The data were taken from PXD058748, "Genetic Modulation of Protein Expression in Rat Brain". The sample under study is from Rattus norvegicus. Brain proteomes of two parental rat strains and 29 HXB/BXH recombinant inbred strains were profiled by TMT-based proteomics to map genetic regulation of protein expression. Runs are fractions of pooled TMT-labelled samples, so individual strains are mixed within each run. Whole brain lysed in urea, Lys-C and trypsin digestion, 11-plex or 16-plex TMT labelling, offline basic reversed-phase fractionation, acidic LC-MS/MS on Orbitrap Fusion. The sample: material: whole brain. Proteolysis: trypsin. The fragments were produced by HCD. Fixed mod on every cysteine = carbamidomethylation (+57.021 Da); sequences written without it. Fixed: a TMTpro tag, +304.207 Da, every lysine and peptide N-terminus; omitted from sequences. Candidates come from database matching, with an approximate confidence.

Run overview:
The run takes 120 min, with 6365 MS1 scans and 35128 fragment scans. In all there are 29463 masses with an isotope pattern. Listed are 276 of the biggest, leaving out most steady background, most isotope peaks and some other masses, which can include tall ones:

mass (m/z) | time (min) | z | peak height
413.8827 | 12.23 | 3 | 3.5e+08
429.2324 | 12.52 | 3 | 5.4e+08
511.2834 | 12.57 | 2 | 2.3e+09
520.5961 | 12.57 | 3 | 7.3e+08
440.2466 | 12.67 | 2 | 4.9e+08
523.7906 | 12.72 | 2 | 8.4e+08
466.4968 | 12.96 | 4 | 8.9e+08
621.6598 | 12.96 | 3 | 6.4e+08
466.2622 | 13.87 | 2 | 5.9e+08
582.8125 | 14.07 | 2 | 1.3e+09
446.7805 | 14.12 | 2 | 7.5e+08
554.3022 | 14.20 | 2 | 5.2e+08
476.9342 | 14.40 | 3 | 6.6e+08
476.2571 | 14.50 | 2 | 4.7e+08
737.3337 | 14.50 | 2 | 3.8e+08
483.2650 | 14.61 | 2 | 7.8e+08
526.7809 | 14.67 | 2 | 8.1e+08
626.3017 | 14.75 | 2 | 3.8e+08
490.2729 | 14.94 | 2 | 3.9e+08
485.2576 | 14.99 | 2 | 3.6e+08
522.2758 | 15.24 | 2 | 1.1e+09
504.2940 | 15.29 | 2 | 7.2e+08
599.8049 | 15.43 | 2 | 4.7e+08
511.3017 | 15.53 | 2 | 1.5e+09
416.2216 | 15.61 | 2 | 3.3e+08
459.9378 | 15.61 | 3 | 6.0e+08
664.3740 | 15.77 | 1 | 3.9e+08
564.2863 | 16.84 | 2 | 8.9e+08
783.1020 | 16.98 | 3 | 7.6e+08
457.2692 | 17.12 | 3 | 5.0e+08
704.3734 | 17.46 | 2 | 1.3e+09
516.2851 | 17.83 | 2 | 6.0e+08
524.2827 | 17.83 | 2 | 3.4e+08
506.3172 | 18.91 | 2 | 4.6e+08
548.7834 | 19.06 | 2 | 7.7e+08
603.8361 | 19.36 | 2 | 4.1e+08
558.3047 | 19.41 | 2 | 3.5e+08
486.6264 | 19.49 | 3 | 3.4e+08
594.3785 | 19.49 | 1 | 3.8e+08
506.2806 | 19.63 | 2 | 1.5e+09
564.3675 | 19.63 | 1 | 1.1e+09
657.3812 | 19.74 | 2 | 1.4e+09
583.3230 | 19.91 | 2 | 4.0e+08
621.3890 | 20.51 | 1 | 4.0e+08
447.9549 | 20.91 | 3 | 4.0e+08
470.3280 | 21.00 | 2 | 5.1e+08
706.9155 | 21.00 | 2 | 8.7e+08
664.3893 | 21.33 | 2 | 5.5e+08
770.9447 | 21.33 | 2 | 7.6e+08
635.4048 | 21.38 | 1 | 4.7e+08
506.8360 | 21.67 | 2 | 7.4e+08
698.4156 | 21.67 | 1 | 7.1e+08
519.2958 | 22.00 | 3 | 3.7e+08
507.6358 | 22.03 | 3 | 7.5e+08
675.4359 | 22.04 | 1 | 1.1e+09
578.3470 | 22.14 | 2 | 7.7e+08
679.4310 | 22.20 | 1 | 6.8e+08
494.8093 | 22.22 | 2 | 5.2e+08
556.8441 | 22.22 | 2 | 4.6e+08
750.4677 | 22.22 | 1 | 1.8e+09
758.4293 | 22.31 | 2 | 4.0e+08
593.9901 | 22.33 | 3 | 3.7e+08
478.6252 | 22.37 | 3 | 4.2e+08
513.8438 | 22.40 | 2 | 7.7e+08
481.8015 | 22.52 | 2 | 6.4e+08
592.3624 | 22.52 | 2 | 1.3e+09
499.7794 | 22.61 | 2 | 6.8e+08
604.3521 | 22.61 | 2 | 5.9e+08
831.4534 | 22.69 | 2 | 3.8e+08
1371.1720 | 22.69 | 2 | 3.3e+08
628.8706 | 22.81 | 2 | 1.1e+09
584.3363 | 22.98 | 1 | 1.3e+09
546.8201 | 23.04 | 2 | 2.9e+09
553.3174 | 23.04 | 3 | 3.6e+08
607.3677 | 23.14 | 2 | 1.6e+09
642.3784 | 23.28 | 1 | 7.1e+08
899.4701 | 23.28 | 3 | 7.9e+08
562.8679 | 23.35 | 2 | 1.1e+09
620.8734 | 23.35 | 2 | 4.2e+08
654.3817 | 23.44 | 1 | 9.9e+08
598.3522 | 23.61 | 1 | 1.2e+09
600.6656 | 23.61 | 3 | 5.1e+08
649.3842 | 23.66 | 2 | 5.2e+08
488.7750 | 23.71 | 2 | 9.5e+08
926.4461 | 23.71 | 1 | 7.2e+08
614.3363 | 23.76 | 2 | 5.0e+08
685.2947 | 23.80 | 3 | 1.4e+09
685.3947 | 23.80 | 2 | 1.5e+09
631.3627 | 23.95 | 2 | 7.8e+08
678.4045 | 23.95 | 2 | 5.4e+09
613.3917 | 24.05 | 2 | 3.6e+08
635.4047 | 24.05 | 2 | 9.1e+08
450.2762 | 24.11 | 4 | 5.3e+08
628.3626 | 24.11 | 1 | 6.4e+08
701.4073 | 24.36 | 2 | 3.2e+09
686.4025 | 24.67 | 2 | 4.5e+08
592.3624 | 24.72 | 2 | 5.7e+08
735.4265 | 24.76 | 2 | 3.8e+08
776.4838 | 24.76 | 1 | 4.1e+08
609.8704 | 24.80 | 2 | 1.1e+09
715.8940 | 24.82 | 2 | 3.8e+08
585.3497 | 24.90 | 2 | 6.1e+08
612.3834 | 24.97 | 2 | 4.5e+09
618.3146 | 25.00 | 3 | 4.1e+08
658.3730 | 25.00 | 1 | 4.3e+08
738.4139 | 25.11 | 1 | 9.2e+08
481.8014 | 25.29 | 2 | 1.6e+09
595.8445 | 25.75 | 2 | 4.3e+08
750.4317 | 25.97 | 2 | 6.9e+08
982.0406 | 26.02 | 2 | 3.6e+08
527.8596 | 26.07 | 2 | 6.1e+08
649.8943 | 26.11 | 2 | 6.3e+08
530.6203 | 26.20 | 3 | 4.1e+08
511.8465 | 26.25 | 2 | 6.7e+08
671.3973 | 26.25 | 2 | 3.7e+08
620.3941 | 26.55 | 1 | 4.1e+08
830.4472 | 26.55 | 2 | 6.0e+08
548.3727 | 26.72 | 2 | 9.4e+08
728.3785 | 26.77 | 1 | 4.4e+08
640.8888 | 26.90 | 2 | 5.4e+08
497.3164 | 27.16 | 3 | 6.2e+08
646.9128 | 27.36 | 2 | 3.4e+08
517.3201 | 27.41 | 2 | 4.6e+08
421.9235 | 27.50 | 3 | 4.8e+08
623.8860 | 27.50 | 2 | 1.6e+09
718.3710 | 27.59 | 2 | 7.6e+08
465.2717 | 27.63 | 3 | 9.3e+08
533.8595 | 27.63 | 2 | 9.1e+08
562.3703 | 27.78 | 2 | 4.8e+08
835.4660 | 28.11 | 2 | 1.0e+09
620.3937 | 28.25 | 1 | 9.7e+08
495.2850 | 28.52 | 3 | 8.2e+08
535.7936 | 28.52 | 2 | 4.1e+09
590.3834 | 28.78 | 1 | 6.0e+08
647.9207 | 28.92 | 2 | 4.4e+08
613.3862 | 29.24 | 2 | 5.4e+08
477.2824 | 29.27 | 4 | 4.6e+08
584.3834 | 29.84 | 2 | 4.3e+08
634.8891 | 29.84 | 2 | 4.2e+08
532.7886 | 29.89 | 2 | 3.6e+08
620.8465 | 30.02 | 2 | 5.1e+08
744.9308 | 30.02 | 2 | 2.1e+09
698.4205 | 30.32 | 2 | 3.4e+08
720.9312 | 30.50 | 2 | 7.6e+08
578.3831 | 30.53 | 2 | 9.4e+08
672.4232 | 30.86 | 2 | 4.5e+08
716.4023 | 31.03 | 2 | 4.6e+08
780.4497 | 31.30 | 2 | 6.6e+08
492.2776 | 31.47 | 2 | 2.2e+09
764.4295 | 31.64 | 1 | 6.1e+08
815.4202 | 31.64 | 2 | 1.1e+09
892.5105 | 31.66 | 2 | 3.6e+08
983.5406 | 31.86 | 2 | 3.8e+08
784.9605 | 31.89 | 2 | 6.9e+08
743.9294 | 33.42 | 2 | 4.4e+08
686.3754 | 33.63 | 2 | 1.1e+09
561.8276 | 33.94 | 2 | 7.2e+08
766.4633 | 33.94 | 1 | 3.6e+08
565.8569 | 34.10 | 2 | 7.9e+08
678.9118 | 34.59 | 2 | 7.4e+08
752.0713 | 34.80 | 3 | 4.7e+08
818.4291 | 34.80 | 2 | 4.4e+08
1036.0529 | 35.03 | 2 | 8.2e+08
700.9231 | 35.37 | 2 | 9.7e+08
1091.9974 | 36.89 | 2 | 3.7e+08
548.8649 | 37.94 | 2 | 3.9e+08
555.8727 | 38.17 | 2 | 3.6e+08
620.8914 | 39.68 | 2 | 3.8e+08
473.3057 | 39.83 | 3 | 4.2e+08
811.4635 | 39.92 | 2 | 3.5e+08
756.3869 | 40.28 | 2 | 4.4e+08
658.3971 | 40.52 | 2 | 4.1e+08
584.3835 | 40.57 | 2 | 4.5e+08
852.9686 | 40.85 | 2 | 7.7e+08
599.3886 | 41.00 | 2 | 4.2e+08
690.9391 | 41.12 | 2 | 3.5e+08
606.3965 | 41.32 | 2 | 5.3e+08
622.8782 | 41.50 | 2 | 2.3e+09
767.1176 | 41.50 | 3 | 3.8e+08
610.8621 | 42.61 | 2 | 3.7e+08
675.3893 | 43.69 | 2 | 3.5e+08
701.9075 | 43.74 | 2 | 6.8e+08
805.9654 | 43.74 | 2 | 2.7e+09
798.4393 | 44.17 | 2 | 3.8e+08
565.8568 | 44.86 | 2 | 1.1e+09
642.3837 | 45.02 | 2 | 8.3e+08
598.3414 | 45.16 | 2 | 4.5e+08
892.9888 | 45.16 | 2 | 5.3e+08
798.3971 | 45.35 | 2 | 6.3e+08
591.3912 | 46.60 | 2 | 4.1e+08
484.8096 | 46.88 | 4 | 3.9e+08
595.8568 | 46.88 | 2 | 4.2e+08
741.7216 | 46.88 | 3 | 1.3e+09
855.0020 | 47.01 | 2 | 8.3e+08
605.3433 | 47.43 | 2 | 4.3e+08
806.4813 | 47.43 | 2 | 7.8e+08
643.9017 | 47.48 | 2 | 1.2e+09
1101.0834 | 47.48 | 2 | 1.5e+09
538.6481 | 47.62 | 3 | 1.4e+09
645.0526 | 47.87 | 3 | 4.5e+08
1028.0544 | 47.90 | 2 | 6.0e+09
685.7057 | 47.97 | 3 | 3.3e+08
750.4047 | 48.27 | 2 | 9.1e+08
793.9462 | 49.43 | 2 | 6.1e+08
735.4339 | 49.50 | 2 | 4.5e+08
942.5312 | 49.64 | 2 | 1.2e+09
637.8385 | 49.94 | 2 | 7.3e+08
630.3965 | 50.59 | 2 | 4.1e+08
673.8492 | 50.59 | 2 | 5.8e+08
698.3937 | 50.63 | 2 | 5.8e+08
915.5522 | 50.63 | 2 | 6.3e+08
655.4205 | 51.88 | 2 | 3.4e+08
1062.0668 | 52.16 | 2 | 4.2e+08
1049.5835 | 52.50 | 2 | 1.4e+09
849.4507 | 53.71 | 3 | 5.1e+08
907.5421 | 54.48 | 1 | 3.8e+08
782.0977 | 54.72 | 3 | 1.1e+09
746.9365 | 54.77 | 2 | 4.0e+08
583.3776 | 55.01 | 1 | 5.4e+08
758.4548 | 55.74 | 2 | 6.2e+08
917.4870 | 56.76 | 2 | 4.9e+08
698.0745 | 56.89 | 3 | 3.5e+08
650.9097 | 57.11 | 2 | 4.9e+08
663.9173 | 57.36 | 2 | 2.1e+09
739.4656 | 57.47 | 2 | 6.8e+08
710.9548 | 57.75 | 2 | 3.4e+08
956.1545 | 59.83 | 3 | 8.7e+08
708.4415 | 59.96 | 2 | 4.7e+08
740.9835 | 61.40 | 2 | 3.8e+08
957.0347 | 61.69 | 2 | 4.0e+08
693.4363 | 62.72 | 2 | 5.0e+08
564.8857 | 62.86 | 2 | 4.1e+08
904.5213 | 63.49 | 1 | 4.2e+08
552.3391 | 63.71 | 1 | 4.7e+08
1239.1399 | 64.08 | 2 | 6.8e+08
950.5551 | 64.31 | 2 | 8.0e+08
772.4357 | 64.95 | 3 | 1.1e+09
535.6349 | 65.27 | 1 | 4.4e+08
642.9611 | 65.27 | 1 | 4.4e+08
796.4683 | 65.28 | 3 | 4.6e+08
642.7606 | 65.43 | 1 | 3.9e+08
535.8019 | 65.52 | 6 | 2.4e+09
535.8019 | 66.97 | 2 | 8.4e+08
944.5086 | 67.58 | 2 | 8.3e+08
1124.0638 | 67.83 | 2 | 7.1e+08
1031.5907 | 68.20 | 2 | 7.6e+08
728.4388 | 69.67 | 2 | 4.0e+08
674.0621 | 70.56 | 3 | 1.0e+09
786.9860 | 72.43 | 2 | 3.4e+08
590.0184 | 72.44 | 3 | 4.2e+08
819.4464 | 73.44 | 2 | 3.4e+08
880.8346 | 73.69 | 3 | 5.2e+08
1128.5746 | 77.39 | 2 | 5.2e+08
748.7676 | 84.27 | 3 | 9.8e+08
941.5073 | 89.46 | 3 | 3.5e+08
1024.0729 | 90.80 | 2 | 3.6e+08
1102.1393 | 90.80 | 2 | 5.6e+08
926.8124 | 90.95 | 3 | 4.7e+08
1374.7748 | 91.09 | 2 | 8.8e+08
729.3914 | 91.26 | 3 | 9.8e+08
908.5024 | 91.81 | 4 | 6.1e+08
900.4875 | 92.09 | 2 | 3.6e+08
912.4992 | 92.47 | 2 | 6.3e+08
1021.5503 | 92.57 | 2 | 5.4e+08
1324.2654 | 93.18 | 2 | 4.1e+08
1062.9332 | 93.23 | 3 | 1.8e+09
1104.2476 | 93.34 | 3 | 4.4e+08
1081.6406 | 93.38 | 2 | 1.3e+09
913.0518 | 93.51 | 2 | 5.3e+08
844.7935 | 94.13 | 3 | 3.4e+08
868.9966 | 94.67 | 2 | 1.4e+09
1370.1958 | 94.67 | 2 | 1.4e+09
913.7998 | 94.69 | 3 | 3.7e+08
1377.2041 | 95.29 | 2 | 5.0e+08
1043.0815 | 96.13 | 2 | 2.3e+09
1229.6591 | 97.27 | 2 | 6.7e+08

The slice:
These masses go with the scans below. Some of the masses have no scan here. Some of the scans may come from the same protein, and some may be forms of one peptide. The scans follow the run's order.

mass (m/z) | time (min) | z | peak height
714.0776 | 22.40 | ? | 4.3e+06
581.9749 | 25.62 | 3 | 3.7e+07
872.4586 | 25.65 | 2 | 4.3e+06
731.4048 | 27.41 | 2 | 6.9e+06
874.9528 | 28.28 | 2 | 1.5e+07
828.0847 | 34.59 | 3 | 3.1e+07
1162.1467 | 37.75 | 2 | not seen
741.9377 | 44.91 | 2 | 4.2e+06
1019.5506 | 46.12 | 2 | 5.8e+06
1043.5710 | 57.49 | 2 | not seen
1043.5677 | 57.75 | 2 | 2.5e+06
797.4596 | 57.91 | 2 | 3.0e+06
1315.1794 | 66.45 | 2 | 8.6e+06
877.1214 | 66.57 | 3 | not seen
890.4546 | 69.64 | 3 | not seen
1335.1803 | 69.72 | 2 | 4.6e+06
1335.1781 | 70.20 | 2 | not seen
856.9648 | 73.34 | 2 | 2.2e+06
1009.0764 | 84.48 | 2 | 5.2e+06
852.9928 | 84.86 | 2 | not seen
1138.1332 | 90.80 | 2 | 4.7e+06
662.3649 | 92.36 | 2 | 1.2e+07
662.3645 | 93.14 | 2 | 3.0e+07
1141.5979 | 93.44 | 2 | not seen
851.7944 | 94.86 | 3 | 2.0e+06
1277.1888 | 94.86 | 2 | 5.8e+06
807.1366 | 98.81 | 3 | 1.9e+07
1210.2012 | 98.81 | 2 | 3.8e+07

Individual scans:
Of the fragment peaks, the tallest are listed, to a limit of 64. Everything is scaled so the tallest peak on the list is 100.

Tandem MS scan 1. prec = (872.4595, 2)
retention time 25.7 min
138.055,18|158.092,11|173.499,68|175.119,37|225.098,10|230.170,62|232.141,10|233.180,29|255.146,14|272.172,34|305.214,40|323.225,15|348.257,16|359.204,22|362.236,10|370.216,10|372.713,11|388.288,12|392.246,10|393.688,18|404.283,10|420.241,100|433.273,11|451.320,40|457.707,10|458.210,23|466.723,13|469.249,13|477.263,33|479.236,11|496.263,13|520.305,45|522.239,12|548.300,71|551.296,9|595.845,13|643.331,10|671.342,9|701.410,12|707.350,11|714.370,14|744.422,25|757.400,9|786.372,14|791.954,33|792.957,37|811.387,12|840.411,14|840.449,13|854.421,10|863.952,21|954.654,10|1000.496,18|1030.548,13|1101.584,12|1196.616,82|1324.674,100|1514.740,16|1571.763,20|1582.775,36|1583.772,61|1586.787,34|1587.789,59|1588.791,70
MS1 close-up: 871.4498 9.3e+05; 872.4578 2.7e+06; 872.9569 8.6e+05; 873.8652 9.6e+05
Best match: DGAPVATNAFHSPR (confidence 99%)
Source protein: GPI-anchor transamidase component PIGS (Pigs, Q5XI31)
Ion assignments: 1324.67 [y13]; 420.24 [b1]; 1196.62 [y11]; 548.30 [b3]; 520.31 [a3]; 305.21 [whole tag]; 175.12 [y1]; 272.17 [y2]; 477.26 [b2]; 744.42 [b5]; 359.20 [y3]; 863.95 [precursor-17^2+]; 1000.50 [y9]; 255.15 [y2-17]; 714.37 [y6]; 496.26 [y4]; 1030.55 [b8]; 1101.58 [b9]; 811.39 [y7-17]; 158.09 [y1-17]; 479.24 [y4-17]; 392.25 [a1]; 225.10 [int. HS]; 643.33 [y5]

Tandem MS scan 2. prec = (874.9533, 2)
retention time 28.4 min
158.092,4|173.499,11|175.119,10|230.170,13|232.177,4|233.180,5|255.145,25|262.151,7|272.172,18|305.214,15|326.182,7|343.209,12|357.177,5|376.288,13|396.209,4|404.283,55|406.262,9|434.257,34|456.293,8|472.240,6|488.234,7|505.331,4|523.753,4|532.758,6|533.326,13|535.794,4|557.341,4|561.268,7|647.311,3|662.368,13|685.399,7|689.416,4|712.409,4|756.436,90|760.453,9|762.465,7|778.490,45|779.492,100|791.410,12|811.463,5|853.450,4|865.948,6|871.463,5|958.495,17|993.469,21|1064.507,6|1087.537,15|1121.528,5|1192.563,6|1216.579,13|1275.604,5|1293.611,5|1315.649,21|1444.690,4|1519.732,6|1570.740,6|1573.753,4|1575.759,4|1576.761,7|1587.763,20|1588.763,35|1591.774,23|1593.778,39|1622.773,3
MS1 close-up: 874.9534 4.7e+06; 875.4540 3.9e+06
Best match: EVEESDAGATLAPR (confidence 99%)
Source protein: PH and SEC7 domain-containing protein 1 (Psd, Q9ESQ7)
Ion assignments: 756.44 [y8]; 434.26 [b1]; 255.15 [y2-17]; 1315.65 [y13]; 993.47 [b6]; 272.17 [y2]; 958.50 [y10]; 305.21 [whole tag]; 1087.54 [y11]; 662.37 [b3]; 1216.58 [y12]; 533.33 [b2]; 791.41 [b4]; 343.21 [y3]; 175.12 [y1]; 406.26 [a1]; 456.29 [y4]; 326.18 [y3-17]; 685.40 [y7]; 1192.56 [b9]; 1064.51 [b7]; 865.95 [precursor-18^2+]; 1275.60 [b10-18]; 1121.53 [b8]; 1293.61 [b10]; 871.46 [y9]; 505.33 [a2]; 557.34 [y5]; 158.09 [y1-17]; 853.45 [y9-18]

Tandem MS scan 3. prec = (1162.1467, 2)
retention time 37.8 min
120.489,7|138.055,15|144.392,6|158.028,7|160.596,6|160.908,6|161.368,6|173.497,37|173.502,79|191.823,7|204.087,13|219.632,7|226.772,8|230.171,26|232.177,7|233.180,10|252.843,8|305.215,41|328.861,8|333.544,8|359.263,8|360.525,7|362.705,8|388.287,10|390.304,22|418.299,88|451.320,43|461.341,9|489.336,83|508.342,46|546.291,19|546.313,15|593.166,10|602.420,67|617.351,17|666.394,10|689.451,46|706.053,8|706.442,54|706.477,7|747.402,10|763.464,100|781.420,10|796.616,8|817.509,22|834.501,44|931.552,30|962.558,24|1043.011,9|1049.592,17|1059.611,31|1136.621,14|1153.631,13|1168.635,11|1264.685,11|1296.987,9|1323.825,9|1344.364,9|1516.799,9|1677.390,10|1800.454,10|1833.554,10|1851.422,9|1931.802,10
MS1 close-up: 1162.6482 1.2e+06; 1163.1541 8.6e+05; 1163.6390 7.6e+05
Best match: LALSQNQQSSGAAGPTGK (confidence 99%)
Source protein: Luc7-like protein (Luc7l3, D3ZFB2)
Ion assignments: 763.46 [y5]; 418.30 [b1]; 489.34 [b2]; 602.42 [b3]; 706.44 [y4]; 508.34 [y2]; 689.45 [b4]; 834.50 [y6]; 451.32 [y1]; 305.22 [whole tag]; 1059.61 [b7]; 931.55 [b6]; 962.56 [y8]; 817.51 [b5]; 390.30 [a1]; 1049.59 [y9]; 1136.62 [y10]; 1153.63 [precursor-17^2+]; 1264.69 [y11]; 461.34 [a2]

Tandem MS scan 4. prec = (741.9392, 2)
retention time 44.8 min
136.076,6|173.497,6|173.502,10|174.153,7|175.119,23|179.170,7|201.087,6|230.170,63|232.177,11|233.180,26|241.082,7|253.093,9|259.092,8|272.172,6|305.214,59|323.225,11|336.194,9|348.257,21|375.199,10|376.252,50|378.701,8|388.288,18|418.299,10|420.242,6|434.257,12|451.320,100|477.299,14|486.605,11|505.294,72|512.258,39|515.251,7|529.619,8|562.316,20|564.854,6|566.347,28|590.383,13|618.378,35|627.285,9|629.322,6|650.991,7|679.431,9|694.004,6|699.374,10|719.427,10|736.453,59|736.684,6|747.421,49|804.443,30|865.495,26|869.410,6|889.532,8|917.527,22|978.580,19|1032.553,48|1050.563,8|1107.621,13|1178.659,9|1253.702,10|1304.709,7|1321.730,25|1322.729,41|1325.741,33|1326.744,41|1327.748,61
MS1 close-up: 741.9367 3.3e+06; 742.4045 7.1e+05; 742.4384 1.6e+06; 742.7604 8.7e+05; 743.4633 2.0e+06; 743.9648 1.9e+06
Best match: AELEGLDK (confidence 99%)
Source protein: Myocardin related transcription factor A (Mrtfa, A0A0G2JXC5)
Ion assignments: 451.32 [y1]; 505.29 [b2]; 305.21 [whole tag]; 736.45 [y4]; 376.25 [b1]; 747.42 [b4]; 1032.55 [b7]; 618.38 [b3]; 804.44 [b5]; 566.35 [y2]; 865.50 [y5]; 917.53 [b6]; 348.26 [a1]; 978.58 [y6]; 477.30 [a2]; 590.38 [a3]; 1107.62 [y7]; 719.43 [y4-17]; 679.43 [y3]; 889.53 [a6]

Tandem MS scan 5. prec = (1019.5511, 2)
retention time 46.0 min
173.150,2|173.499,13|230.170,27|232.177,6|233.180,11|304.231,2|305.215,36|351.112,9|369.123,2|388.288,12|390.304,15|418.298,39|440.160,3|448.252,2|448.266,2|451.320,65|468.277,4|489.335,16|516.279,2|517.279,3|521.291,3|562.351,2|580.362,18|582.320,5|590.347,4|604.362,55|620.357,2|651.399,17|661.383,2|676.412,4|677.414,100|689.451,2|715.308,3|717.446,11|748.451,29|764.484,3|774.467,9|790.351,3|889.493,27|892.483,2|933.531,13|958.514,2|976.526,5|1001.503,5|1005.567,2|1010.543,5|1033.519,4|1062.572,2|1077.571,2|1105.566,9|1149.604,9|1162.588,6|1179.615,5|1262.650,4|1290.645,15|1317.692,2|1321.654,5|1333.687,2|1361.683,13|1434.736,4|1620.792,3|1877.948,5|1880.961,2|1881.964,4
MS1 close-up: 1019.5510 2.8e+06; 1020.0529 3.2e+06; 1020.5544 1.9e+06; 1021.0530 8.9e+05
Best match: LADLGDSEGQAPEK (confidence 99%)
Source protein: G-patch domain and KOW motifs-containing protein (Gpkow, G3V8Z3)
Ion assignments: 677.41 [y3]; 451.32 [y1]; 604.36 [b3]; 418.30 [b1]; 305.22 [whole tag]; 748.45 [y4]; 889.49 [b6]; 580.36 [y2]; 489.34 [b2]; 390.30 [a1]; 1290.65 [b10]; 1361.68 [b11]; 933.53 [y6]; 717.45 [b4]; 1105.57 [b8]; 1149.60 [y8]; 774.47 [b5]; 1162.59 [b9]; 976.53 [b7]; 1010.54 [precursor-18^2+]; 1321.65 [y10]; 1262.65 [a10]; 1434.74 [y11]; 1620.79 [y13]; 1062.57 [y7]; 958.51 [b7-18]; 1333.69 [a11]; 1077.57 [a8]; 562.35 [y2-18]; 689.45 [a4]

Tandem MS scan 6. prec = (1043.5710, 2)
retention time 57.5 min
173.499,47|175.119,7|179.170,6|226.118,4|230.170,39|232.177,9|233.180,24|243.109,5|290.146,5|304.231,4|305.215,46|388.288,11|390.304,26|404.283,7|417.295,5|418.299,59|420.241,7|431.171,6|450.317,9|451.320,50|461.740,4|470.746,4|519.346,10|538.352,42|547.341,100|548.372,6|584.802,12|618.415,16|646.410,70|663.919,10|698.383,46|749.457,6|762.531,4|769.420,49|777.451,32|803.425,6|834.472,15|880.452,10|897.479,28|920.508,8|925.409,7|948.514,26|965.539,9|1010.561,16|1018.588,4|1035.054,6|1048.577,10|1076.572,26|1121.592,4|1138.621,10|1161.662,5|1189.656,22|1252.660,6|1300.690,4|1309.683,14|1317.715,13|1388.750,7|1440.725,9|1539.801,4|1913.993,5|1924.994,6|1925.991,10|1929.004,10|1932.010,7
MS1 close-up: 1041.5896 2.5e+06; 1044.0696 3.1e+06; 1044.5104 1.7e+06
Best match: LEVMGNQLQACSK (confidence 99%)
Source protein: Sarcolemmal membrane-associated protein (Slmap, P0C219)
Ion assignments: 547.34 [b2]; 646.41 [b3]; 418.30 [b1]; 451.32 [y1]; 769.42 [y4]; 305.22 [whole tag]; 698.38 [y3]; 538.35 [y2]; 777.45 [b4]; 897.48 [y5]; 948.51 [b6]; 1076.57 [b7]; 390.30 [a1]; 1189.66 [b8]; 618.42 [a3]; 1010.56 [y6]; 834.47 [b5]; 1309.68 [y9]; 1317.72 [b9]; 519.35 [a2]; 880.45 [y5-17]; 1048.58 [a7]; 1138.62 [y7]; 1440.73 [y10]; 1388.75 [b10]; 1035.05 [precursor-17^2+]; 749.46 [a4]; 1252.66 [y8]; 431.17 [int. MGNQ]; 1161.66 [a8]; 243.11 [int. NQ]; 1300.69 [b9-17]; 1539.80 [y11]; 1121.59 [y7-17]

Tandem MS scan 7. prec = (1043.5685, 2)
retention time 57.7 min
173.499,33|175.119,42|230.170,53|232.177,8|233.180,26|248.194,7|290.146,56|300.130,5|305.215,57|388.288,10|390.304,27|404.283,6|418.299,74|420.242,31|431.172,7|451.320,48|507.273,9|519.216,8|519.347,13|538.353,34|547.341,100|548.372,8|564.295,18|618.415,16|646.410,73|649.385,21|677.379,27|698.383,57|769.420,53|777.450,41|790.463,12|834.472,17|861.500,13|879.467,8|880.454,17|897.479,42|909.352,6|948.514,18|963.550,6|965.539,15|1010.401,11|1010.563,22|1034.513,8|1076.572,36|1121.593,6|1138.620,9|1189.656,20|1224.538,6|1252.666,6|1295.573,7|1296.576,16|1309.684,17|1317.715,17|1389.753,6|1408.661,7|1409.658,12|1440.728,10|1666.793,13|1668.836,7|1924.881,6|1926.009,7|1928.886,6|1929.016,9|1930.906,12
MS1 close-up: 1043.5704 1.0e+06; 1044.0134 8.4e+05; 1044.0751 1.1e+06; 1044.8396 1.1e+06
The same precursor as scan 6 and at about the same time. Shared peaks include scan 6's y3, y4, y5, y6, y7, y8, y9 and y10.
Best match: LEVMGNQLQACSK (confidence 99%)
Source protein: Sarcolemmal membrane-associated protein (Slmap, P0C219)
Ion assignments: 547.34 [b2]; 418.30 [b1]; 646.41 [b3]; 305.22 [whole tag]; 698.38 [y3]; 769.42 [y4]; 451.32 [y1]; 897.48 [y5]; 777.45 [b4]; 1076.57 [b7]; 538.35 [y2]; 390.30 [a1]; 1010.56 [y6]; 1189.66 [b8]; 948.51 [b6]; 880.45 [y5-17]; 1309.68 [y9]; 1317.72 [b9]; 834.47 [b5]; 618.42 [a3]; 519.35 [a2]; 1440.73 [y10]; 1138.62 [y7]; 879.47 [y5-18]; 431.17 [int. MGNQ]; 1668.84 [y12]; 1121.59 [y7-17]; 1252.67 [y8]; 300.13 [int. GNQ]
Probable second peptide in the scan: DSGIIATITSSSENDDR (2+, m/z 1043.02): 175.12 [y1]; 290.15 [y2]; 507.27 [b2]; 519.22 [y4]; 564.30 [b3]; 677.38 [b4]; 790.46 [b5]; 861.50 [b6]; 909.35 [y8]; 1010.40 [y9]; 1224.54 [y11]; 1295.57 [y12]; 1408.66 [y13]

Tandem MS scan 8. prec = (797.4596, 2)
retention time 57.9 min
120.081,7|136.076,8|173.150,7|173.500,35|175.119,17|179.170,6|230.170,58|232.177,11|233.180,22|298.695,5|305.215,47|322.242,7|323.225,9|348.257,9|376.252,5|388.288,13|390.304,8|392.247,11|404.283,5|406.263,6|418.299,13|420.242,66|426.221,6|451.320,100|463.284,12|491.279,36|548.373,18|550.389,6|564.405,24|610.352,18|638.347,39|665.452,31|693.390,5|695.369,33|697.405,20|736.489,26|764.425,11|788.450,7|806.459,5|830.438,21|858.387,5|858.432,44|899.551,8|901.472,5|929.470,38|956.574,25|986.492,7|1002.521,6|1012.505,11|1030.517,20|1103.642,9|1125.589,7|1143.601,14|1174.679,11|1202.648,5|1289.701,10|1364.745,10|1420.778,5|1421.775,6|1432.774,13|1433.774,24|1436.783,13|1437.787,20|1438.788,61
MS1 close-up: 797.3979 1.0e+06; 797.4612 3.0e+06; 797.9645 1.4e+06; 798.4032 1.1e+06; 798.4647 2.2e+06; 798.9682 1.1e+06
Best match: DAFGYATLK (confidence 99%)
Source protein: RPTOR independent companion of MTOR, complex 2 (Rictor, A0A8I5ZNG4)
Ion assignments: 451.32 [y1]; 420.24 [b1]; 305.22 [whole tag]; 858.43 [b5]; 638.35 [b3]; 929.47 [b6]; 491.28 [b2]; 695.37 [b4]; 665.45 [y3]; 736.49 [y4]; 956.57 [y6]; 564.41 [y2]; 830.44 [a5]; 1030.52 [b7]; 610.35 [a3]; 1143.60 [b8]; 463.28 [a2]; 392.25 [a1]; 1174.68 [y8]; 1012.51 [b7-18]; 1103.64 [y7]; 899.55 [y5]; 136.08 [immonium Y]; 788.45 [precursor-18^2+]; 120.08 [immonium F]; 1125.59 [b8-18]; 1002.52 [a7]; 901.47 [a6]

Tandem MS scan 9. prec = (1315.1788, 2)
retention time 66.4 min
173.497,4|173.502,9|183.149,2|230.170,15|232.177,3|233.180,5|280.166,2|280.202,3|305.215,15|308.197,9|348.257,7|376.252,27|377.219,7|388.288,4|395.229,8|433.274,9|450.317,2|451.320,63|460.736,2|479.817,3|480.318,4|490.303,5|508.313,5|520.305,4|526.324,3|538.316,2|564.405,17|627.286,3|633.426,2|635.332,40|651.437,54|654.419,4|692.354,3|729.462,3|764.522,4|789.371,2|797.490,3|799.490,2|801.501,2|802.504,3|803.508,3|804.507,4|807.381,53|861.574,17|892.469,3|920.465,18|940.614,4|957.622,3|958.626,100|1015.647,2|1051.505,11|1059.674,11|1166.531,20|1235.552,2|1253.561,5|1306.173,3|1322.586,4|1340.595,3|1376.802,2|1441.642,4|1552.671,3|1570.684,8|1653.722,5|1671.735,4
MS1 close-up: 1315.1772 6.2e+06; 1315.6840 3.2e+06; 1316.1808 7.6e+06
Best match: AGSDGDIMDSSTETPPISIK (confidence 99%)
Source protein: Capping protein regulator and myosin 1 linker 2 (Carmil2, A0A8I6AF10)
Ion assignments: 958.63 [y6]; 451.32 [y1]; 651.44 [y3]; 807.38 [b6]; 635.33 [b4]; 376.25 [b1]; 1166.53 [b9]; 920.47 [b7]; 564.41 [y2]; 861.57 [y5]; 305.22 [whole tag]; 1059.67 [y7]; 1051.51 [b8]; 308.20 [int. PPI]; 433.27 [b2]; 395.23 [int. PPIS]; 1570.68 [b13]; 348.26 [a1]; 1653.72 [b14-18]; 508.31 [int. PPISI]; 1253.56 [b10]; 1322.59 [b11-18]; 764.52 [y4]; 1671.74 [b14]; 520.31 [b3]; 940.61 [y6-18]; 1441.64 [b12]; 1306.17 [precursor-18^2+]; 1340.60 [b11]; 892.47 [a7]; 692.35 [b5]; 1552.67 [b13-18]; 1235.55 [b10-18]; 789.37 [b6-18]; 633.43 [y3-18]; 1376.80 [y10]

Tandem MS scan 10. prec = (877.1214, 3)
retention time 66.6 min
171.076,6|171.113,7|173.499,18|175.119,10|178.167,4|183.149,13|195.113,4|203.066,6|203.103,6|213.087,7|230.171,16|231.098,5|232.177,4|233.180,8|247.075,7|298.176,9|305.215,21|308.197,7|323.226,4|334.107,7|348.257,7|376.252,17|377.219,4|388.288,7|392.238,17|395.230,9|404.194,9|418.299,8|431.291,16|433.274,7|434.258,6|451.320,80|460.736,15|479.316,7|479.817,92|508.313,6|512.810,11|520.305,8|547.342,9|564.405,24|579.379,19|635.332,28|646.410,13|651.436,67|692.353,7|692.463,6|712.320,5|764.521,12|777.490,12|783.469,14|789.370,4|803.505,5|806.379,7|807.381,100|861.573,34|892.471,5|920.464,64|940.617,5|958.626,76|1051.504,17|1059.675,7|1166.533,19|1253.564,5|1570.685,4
The same neutral mass as scan 9, in a different charge state and at about the same time. The peaks in common include scan 9's b13, y1, y2, y3, y4, y5, y6 and y7.
Best match: AGSDGDIMDSSTETPPISIK (confidence 99%)
Source protein: Capping protein regulator and myosin 1 linker 2 (Carmil2, A0A8I6AF10)
Ion assignments: 807.38 [b6]; 479.82 [y6^2+]; 451.32 [y1]; 958.63 [y6]; 651.44 [y3]; 920.46 [b7]; 861.57 [y5]; 635.33 [b4]; 564.41 [y2]; 305.22 [whole tag]; 1166.53 [b9]; 1051.50 [b8]; 376.25 [b1]; 431.29 [y5^2+]; 764.52 [y4]; 298.18 [int. PIS]; 395.23 [int. PPIS]; 520.31 [b3]; 308.20 [int. PPI]; 692.35 [b5]; 213.09 [int. TE-18]; 1059.68 [y7]; 247.08 [int. MD]; 433.27 [b2]; 348.26 [a1]; 334.11 [int. MDS]; 203.07 [int. SD]; 508.31 [int. PPISI]; 203.10 [int. TE-28]; 940.62 [y6-18]; 1253.56 [b10]; 231.10 [int. TE]; 892.47 [a7]; 1570.69 [b13]; 789.37 [b6-18]; 195.11 [int. PP]

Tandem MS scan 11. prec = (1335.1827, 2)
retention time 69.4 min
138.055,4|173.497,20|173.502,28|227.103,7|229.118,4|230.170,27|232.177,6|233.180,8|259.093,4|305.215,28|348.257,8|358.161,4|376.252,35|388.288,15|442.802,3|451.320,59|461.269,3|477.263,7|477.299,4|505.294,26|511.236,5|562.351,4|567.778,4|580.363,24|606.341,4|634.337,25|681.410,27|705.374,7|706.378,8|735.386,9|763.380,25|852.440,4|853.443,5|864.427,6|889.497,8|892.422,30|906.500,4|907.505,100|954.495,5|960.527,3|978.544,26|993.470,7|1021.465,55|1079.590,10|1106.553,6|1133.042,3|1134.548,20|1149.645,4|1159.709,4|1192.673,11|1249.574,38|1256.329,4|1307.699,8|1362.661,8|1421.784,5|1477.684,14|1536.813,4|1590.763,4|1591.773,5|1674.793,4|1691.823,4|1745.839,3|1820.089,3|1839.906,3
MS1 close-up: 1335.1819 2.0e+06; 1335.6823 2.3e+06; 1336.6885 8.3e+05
Best match: AEEEEEIDIDLTAPETEK (confidence 99%)
Source protein: Purkinje cell protein 4-like 1 (Pcp4l1, A0A8I6AUS6)
Ion assignments: 907.51 [y5]; 451.32 [y1]; 1021.47 [b6]; 1249.57 [b8]; 376.25 [b1]; 892.42 [b5]; 305.22 [whole tag]; 681.41 [y3]; 978.54 [y6]; 505.29 [b2]; 763.38 [b4]; 634.34 [b3]; 580.36 [y2]; 1134.55 [b7]; 1477.68 [b10]; 1192.67 [y8]; 1079.59 [y7]; 735.39 [a4]; 348.26 [a1]; 1362.66 [b9]; 889.50 [y5-18]; 1307.70 [y9]; 993.47 [a6]; 227.10 [int. PE]; 1106.55 [a7]; 864.43 [a5]; 1591.77 [b11 isotope]; 477.30 [a2]; 259.09 [int. EE]; 606.34 [a3]; 562.35 [y2-18]; 1691.82 [b12]; 229.12 [int. ID]; 358.16 [int. EID]; 1590.76 [b11]; 960.53 [y6-18]

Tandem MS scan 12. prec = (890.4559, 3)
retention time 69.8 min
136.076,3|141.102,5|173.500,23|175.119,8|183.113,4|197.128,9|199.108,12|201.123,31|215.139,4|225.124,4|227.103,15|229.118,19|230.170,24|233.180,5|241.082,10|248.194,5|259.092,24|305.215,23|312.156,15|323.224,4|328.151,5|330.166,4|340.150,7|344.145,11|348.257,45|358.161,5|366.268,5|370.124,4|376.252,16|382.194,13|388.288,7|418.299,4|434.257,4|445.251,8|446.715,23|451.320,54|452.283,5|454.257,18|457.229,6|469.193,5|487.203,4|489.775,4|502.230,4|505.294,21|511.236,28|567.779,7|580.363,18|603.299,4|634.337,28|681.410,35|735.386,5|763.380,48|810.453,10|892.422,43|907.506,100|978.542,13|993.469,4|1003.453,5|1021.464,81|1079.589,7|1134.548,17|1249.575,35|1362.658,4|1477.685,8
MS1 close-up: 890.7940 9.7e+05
The same neutral mass as scan 11, at another charge and at about the same time. The peaks in common include scan 11's b9, b10, y1, y2, y3, y5, y6 and y7.
Best match: AEEEEEIDIDLTAPETEK (confidence 99%)
Source protein: Purkinje cell protein 4-like 1 (Pcp4l1, A0A8I6AUS6)
Ion assignments: 907.51 [y5]; 1021.46 [b6]; 451.32 [y1]; 763.38 [b4]; 348.26 [a1]; 892.42 [b5]; 681.41 [y3]; 1249.58 [b8]; 201.12 [int. ID-28]; 634.34 [b3]; 259.09 [int. EE]; 305.22 [whole tag]; 505.29 [b2]; 229.12 [int. ID]; 454.26 [y5^2+]; 580.36 [y2]; 1134.55 [b7]; 376.25 [b1]; 227.10 [int. PE]; 312.16 [int. DLT-18]; 978.54 [y6]; 199.11 [int. PE-28]; 344.15 [int. DID]; 810.45 [y4]; 241.08 [int. EE-18]; 197.13 [int. LT-18]; 445.25 [y5-18^2+]; 1477.69 [b10]; 340.15 [int. EID-18]; 1079.59 [y7]; 457.23 [int. IDID]; 358.16 [int. EID]; 328.15 [int. PET]; 1003.45 [b6-18]; 735.39 [a4]; 993.47 [a6]; 215.14 [int. LT]; 330.17 [int. DLT]; 487.20 [int. EEID]; 489.78 [y6^2+]; 1362.66 [b9]

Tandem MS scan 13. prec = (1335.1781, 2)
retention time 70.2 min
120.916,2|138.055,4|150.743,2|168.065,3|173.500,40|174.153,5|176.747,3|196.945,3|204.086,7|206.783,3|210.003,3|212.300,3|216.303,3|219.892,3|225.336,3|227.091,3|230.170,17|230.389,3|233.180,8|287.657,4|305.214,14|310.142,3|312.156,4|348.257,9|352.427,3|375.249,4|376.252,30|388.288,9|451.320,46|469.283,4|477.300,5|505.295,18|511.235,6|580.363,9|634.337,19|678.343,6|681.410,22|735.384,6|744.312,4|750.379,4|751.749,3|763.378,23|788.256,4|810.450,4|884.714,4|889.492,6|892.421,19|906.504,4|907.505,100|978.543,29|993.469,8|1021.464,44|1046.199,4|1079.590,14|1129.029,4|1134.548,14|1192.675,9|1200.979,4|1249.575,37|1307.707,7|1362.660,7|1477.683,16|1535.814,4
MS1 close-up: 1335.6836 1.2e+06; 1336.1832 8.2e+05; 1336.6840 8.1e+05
The same neutral mass as scan 12, at another charge and at about the same time. Recurring here: that scan's b10, y1, y2, y3, y4, y5, y6 and y7.
Best match: AEEEEEIDIDLTAPETEK (confidence 99%)
Source protein: Purkinje cell protein 4-like 1 (Pcp4l1, A0A8I6AUS6)
Ion assignments: 907.51 [y5]; 451.32 [y1]; 1021.46 [b6]; 1249.58 [b8]; 376.25 [b1]; 978.54 [y6]; 763.38 [b4]; 681.41 [y3]; 892.42 [b5]; 634.34 [b3]; 505.30 [b2]; 1477.68 [b10]; 1134.55 [b7]; 305.21 [whole tag]; 1079.59 [y7]; 580.36 [y2]; 1192.68 [y8]; 348.26 [a1]; 993.47 [a6]; 1362.66 [b9]; 1307.71 [y9]; 889.49 [y5-18]; 735.38 [a4]; 477.30 [a2]; 1535.81 [y11]; 810.45 [y4]

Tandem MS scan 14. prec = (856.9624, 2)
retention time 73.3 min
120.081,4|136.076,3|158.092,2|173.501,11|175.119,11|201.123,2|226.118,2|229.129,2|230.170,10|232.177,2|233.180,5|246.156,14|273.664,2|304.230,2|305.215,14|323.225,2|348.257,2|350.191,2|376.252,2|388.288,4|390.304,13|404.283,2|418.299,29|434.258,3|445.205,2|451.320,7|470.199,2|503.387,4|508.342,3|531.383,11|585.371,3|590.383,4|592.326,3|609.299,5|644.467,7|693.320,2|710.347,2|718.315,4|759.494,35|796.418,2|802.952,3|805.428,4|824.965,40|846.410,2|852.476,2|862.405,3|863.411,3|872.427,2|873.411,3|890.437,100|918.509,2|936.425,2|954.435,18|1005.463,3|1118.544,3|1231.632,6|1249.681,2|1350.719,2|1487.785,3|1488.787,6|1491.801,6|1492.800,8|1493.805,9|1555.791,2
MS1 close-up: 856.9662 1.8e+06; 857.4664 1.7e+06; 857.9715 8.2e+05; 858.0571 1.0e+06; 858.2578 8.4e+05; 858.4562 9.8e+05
Best match: IILDPM[Oxidation]TFSEAR (confidence 99%)
Source protein: Catenin alpha-2 (Ctnna2, A0ABK0LFY4)
Ion assignments: 890.44 [y8-64]; 824.97 [precursor-64^2+]; 759.49 [b4]; 418.30 [b1]; 954.44 [y8]; 246.16 [y2]; 305.22 [whole tag]; 390.30 [a1]; 531.38 [b2]; 175.12 [y1]; 644.47 [b3]; 1231.63 [y11-64]; 609.30 [y5]; 503.39 [a2]; 120.08 [immonium F]; 1118.54 [y10-64]; 1005.46 [y9-64]; 158.09 [y1-17]; 710.35 [y6]; 229.13 [y2-17]; 445.21 [y4-17]; 693.32 [y6-17]; 936.43 [y8-18]

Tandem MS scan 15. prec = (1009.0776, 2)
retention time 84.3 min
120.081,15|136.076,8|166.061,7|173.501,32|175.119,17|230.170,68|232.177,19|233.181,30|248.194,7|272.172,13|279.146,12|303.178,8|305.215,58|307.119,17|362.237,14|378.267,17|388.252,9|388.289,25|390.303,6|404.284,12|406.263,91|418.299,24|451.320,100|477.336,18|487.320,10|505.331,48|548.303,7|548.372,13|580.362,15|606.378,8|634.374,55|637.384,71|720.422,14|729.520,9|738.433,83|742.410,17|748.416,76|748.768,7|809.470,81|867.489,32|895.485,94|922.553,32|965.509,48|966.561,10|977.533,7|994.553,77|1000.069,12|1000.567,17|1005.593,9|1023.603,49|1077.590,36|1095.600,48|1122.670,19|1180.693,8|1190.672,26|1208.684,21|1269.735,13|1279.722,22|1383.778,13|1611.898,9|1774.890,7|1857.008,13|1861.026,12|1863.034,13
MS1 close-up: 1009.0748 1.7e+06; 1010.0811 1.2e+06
Best match: TVENFVTLATGEK (confidence 99%)
Source protein: Peptidyl-prolyl cis-trans isomerase (Ppic, A0A8I5ZN96)
Ion assignments: 451.32 [y1]; 895.49 [b5]; 406.26 [b1]; 738.43 [y4]; 809.47 [y5]; 994.55 [b6]; 748.42 [b4]; 637.38 [y3]; 305.22 [whole tag]; 634.37 [b3]; 1023.60 [y7]; 1095.60 [b7]; 505.33 [b2]; 1077.59 [b7-18]; 867.49 [a5]; 922.55 [y6]; 1190.67 [b8-18]; 1279.72 [b9]; 1208.68 [b8]; 1122.67 [y8]; 477.34 [a2]; 1000.57 [precursor-17^2+]; 378.27 [a1]; 120.08 [immonium F]; 580.36 [y2]; 720.42 [y4-18]; 1269.74 [y9]; 1383.78 [y10]; 1000.07 [precursor-18^2+]; 487.32 [b2-18]; 966.56 [a6]; 1611.90 [y12]; 1005.59 [y7-18]; 606.38 [a3]; 1180.69 [a8]; 977.53 [b6-17]

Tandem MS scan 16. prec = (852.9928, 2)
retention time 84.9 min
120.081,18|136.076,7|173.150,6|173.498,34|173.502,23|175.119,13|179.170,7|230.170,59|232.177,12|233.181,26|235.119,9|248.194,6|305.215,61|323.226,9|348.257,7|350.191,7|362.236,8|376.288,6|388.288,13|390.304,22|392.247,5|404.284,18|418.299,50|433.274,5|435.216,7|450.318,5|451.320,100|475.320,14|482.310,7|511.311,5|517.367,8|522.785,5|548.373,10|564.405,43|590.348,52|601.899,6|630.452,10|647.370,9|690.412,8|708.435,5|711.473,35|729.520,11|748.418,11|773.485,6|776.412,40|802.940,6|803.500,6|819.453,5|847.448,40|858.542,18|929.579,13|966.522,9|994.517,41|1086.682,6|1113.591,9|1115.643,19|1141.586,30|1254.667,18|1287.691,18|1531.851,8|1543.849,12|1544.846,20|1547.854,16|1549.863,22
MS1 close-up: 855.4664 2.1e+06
Best match: LGDGEAFFLK (confidence 99%)
Source protein: Rho GTPase-activating protein 10 (Arhgap10, A6IYL0)
Ion assignments: 451.32 [y1]; 305.22 [whole tag]; 590.35 [b3]; 418.30 [b1]; 564.41 [y2]; 994.52 [b7]; 847.45 [b6]; 776.41 [b5]; 711.47 [y3]; 1141.59 [b8]; 390.30 [a1]; 1115.64 [y7]; 1254.67 [b9]; 858.54 [y4]; 120.08 [immonium F]; 1287.69 [y9]; 475.32 [b2]; 929.58 [y5]; 748.42 [a5]; 1113.59 [a8]; 966.52 [a7]; 647.37 [b4]; 819.45 [a6]

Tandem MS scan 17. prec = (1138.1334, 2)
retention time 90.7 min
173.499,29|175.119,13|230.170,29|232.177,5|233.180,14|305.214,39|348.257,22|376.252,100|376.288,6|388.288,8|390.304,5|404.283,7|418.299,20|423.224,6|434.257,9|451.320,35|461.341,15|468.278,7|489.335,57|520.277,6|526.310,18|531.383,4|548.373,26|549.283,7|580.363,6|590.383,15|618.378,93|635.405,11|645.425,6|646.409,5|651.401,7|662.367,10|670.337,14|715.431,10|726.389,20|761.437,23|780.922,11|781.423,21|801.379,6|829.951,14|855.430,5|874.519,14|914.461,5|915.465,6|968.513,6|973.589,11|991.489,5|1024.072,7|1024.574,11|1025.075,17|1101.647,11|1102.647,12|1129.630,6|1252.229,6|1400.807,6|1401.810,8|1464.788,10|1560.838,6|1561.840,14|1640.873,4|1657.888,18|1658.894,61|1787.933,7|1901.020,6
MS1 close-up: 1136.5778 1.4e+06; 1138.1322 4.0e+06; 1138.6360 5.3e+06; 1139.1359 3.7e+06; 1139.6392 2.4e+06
Best match: AIEPPPLDAVIEAEHTLR (confidence 99%)
Source protein: ATP-dependent RNA helicase A (Dhx9, A0A8I6ABZ7)
Ion assignments: 376.25 [b1]; 618.38 [b3]; 489.34 [b2]; 305.21 [whole tag]; 348.26 [a1]; 726.39 [y6]; 526.31 [y4]; 1657.89 [y15]; 590.38 [a3]; 461.34 [a2]; 175.12 [y1]; 780.92 [y14^2+]; 715.43 [b4]; 520.28 [int. PPPLD]; 968.51 [y8]; 423.22 [int. PPLD]; 1560.84 [y14]; 1129.63 [precursor-17^2+]; 855.43 [y7]; 1640.87 [y15-17]

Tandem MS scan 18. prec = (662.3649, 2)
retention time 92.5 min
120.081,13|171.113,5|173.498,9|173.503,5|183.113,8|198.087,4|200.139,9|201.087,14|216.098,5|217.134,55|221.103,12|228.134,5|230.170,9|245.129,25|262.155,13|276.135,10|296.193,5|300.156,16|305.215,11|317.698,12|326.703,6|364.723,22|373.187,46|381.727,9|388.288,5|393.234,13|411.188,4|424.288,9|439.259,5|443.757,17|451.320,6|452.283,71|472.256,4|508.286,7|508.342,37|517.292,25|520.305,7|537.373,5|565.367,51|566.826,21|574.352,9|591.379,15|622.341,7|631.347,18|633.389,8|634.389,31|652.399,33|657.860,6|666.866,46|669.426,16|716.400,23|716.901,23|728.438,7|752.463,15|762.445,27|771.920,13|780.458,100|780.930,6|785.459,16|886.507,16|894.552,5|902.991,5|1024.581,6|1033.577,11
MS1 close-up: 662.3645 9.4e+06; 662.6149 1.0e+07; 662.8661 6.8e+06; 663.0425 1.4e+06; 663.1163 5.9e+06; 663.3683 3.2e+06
Best match: M[Oxidation]SGYGGK (confidence 80%) / anything else (confidence 20%)
Source protein: Hormone-sensitive lipase (Lipe, P15304), if the peptide is right
Ion assignments: 565.37 [y3]; 364.72 [y4^2+]; 785.46 [y5]; 393.23 [y5^2+]; 728.44 [y4]

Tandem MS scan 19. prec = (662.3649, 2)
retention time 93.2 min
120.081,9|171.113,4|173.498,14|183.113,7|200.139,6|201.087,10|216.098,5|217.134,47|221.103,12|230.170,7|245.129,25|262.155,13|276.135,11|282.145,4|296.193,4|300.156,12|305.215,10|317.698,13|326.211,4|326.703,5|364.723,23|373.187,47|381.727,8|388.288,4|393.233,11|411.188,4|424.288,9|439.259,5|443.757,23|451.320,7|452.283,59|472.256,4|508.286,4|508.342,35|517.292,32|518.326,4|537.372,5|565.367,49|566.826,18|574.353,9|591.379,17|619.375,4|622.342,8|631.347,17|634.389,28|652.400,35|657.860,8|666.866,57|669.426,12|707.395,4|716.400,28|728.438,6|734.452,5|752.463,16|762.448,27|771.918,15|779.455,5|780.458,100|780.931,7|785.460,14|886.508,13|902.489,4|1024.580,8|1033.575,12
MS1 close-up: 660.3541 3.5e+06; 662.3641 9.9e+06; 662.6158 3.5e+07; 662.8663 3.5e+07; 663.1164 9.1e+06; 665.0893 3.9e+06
Best match: M[Oxidation]SGYGGK (confidence 80%) / anything else (confidence 20%)
Source protein: Hormone-sensitive lipase (Lipe, P15304), if the peptide is right
Ion assignments: 565.37 [y3]; 364.72 [y4^2+]; 785.46 [y5]; 393.23 [y5^2+]; 728.44 [y4]

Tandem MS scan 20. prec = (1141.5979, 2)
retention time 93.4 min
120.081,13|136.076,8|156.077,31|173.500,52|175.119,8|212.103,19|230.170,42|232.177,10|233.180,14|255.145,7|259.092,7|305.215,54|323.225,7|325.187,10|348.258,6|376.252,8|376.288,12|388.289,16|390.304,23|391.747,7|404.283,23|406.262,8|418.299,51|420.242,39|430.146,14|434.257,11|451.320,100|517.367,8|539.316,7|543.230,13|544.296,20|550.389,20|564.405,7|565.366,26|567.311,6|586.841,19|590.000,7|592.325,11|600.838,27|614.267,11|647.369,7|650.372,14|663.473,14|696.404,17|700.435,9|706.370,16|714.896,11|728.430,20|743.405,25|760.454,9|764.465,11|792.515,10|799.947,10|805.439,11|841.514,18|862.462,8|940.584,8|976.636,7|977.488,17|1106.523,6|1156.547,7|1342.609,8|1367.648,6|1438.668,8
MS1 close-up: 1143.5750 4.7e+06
Best match: IFYLVADSEEDMNK (confidence 99%)
Source protein: GRB2-associated binding protein 1 (Gab1, A0ABK0M2Z7)
Ion assignments: 451.32 [y1]; 305.22 [whole tag]; 418.30 [b1]; 565.37 [b2]; 390.30 [a1]; 728.43 [b3]; 841.51 [b4]; 696.40 [y3]; 120.08 [immonium F]; 700.44 [a3]; 136.08 [immonium Y]; 940.58 [b5]; 1342.61 [y9]; 1156.55 [y7]

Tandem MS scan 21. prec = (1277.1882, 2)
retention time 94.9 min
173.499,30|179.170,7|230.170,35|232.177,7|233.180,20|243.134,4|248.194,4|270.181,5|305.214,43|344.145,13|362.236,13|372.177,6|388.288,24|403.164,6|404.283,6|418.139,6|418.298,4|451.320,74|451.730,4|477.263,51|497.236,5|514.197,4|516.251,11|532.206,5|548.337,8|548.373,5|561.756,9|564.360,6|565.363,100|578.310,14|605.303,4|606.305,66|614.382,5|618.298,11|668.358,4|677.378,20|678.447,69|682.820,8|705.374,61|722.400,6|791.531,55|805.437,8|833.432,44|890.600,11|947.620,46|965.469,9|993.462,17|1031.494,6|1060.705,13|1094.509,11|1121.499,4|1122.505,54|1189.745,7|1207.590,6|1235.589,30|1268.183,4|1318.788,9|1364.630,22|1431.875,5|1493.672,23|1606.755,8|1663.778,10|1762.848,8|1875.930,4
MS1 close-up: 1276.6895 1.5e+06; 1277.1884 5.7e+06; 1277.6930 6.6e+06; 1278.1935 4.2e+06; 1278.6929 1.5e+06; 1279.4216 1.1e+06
Best match: GDEVQCEIEELGVIINK (confidence 99%)
Source protein: Oxaloacetate tautomerase Fahd2a, mitochondrial (Fahd2a, B2RYW9)
Ion assignments: 565.36 [y2]; 451.32 [y1]; 678.45 [y3]; 606.31 [b3]; 705.37 [b4]; 791.53 [y4]; 1122.51 [b7]; 477.26 [b2]; 947.62 [y6]; 833.43 [b5]; 305.21 [whole tag]; 1235.59 [b8]; 1493.67 [b10]; 1364.63 [b9]; 677.38 [a4]; 993.46 [b6]; 578.31 [a3]; 1060.71 [y7]; 344.15 [int. DEV]; 362.24 [b1]; 890.60 [y5]; 1094.51 [a7]; 1663.78 [b12]; 1318.79 [y9]; 965.47 [a6]; 1762.85 [b13]; 805.44 [a5]; 548.34 [y2-17]; 1606.76 [b11]; 1189.75 [y8]; 418.14 [int. QCE]; 403.16 [int. CEI]; 372.18 [int. EIE]; 1207.59 [a8]; 270.18 [int. LGV]; 532.21 [int. CEIE]; 1431.88 [y10]; 1268.18 [precursor-18^2+]; 243.13 [int. EI]; 1875.93 [b14]

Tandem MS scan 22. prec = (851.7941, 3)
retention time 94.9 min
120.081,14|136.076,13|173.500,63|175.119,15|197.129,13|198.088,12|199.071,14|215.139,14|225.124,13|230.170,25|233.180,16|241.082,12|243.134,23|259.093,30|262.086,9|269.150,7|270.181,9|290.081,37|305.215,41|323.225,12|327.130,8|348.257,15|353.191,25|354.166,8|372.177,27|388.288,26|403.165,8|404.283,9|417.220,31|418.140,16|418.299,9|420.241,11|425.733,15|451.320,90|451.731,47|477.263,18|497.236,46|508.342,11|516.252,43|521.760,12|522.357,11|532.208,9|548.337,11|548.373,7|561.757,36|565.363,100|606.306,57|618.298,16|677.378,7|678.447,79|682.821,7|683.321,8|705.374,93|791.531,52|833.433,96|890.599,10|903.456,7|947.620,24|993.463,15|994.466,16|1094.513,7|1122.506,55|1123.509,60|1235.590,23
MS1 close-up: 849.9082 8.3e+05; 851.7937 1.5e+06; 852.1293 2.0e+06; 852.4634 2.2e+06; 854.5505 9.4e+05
The same neutral mass as scan 21, at another charge and at about the same time. Recurring here: that scan's b7, b8, y1, y2, y3, y4, y5 and y6.
Best match: GDEVQCEIEELGVIINK (confidence 99%)
Source protein: Oxaloacetate tautomerase Fahd2a, mitochondrial (Fahd2a, B2RYW9)
Ion assignments: 565.36 [y2]; 833.43 [b5]; 705.37 [b4]; 451.32 [y1]; 678.45 [y3]; 1123.51 [b7 isotope]; 606.31 [b3]; 1122.51 [b7]; 791.53 [y4]; 305.22 [whole tag]; 290.08 [int. CE]; 259.09 [int. EE]; 372.18 [int. EIE]; 947.62 [y6]; 243.13 [int. EI]; 1235.59 [b8]; 477.26 [b2]; 994.47 [b6 isotope]; 418.14 [int. QCE]; 993.46 [b6]; 215.14 [int. EI-28]; 225.12 [int. EI-18]; 241.08 [int. EE-18]; 548.34 [y2-17]; 890.60 [y5]; 262.09 [int. CE-28]; 270.18 [int. LGV]; 532.21 [int. CEIE]; 403.17 [int. CEI]; 354.17 [int. EIE-18]; 1094.51 [a7]; 677.38 [a4]

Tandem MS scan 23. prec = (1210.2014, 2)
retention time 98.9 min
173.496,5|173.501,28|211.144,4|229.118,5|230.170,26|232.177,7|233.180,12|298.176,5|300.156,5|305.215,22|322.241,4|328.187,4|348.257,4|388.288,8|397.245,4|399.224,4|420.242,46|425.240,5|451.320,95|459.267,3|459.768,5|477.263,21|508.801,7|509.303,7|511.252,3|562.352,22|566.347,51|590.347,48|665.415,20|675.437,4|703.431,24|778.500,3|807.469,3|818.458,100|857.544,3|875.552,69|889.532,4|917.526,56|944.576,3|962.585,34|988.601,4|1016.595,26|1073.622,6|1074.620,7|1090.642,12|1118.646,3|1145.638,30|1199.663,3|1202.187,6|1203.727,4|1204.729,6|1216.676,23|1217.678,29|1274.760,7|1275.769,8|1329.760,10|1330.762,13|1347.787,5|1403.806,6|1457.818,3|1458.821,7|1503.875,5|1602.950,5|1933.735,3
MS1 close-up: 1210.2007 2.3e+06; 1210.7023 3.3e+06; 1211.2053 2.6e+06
Best match: DGLLDVVEALQSPLVDK (confidence 99%)
Source protein: Acyl-coenzyme A thioesterase 2, mitochondrial (Acot2, O55171)
Ion assignments: 818.46 [b5]; 451.32 [y1]; 875.55 [y5]; 917.53 [b6]; 566.35 [y2]; 590.35 [b3]; 420.24 [b1]; 962.59 [y6]; 1145.64 [b8]; 1217.68 [b9 isotope]; 1016.60 [b7]; 703.43 [b4]; 1216.68 [b9]; 562.35 [a3]; 305.22 [whole tag]; 477.26 [b2]; 665.42 [y3]; 1330.76 [b10 isotope]; 1090.64 [y7]; 1329.76 [b10]; 1275.77 [y9 isotope]; 1274.76 [y9]; 1074.62 [y7-17 isotope]; 1403.81 [y10]; 1073.62 [y7-17]; 300.16 [int. VEA]; 425.24 [int. PLVD]; 229.12 [int. LD]; 298.18 [int. SPL]; 988.60 [a7]; 889.53 [a6]; 1203.73 [y8]; 675.44 [a4]; 399.22 [int. GLLD]; 397.25 [int. SPLV]; 211.14 [int. PL]; 328.19 [int. LDV]; 1457.82 [b11]; 778.50 [y4]; 857.54 [y5-18]; 944.58 [y6-18]

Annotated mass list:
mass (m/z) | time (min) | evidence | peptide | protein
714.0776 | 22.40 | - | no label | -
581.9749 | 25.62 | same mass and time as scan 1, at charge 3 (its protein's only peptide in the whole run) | DGAPVATNAFHSPR | Pigs (rests on one peptide)
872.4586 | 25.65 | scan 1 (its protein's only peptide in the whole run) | DGAPVATNAFHSPR | Pigs (rests on one peptide)
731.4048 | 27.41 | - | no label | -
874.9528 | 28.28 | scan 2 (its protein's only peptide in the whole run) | EVEESDAGATLAPR | Psd (rests on one peptide)
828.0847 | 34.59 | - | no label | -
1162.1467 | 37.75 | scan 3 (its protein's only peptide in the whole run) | LALSQNQQSSGAAGPTGK | Luc7l3 (rests on one peptide)
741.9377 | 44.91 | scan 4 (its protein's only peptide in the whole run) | AELEGLDK | Mrtfa (rests on one peptide)
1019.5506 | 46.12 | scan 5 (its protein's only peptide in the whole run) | LADLGDSEGQAPEK | Gpkow (rests on one peptide)
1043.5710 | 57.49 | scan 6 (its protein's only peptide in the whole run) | LEVMGNQLQACSK | Slmap (rests on one peptide)
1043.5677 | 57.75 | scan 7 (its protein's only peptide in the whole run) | LEVMGNQLQACSK | Slmap (rests on one peptide)
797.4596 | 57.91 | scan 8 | DAFGYATLK | Rictor
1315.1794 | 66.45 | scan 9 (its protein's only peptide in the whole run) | AGSDGDIMDSSTETPPISIK | Carmil2 (rests on one peptide)
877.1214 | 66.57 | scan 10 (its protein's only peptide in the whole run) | AGSDGDIMDSSTETPPISIK | Carmil2 (rests on one peptide)
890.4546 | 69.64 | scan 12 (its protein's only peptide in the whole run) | AEEEEEIDIDLTAPETEK | Pcp4l1 (rests on one peptide)
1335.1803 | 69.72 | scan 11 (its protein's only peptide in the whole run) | AEEEEEIDIDLTAPETEK | Pcp4l1 (rests on one peptide)
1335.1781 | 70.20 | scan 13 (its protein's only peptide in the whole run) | AEEEEEIDIDLTAPETEK | Pcp4l1 (rests on one peptide)
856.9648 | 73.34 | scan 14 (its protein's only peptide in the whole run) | IILDPM[Oxidation]TFSEAR | Ctnna2 (rests on one peptide)
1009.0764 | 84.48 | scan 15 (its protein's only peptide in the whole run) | TVENFVTLATGEK | Ppic (rests on one peptide)
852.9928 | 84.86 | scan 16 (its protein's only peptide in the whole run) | LGDGEAFFLK | Arhgap10 (rests on one peptide)
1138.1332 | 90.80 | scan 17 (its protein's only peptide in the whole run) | AIEPPPLDAVIEAEHTLR | Dhx9 (rests on one peptide)
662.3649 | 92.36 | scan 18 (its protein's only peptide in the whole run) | M[Oxidation]SGYGGK (uncertain) | Lipe, if the peptide is right (rests on one peptide)
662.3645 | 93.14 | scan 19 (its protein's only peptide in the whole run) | M[Oxidation]SGYGGK (uncertain) | Lipe, if the peptide is right (rests on one peptide)
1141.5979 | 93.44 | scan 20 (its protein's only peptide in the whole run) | IFYLVADSEEDMNK | Gab1 (rests on one peptide)
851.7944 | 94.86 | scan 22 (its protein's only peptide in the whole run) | GDEVQCEIEELGVIINK | Fahd2a (rests on one peptide)
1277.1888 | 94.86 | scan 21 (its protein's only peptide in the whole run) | GDEVQCEIEELGVIINK | Fahd2a (rests on one peptide)
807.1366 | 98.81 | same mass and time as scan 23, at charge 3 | DGLLDVVEALQSPLVDK | Acot2
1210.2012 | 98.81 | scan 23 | DGLLDVVEALQSPLVDK | Acot2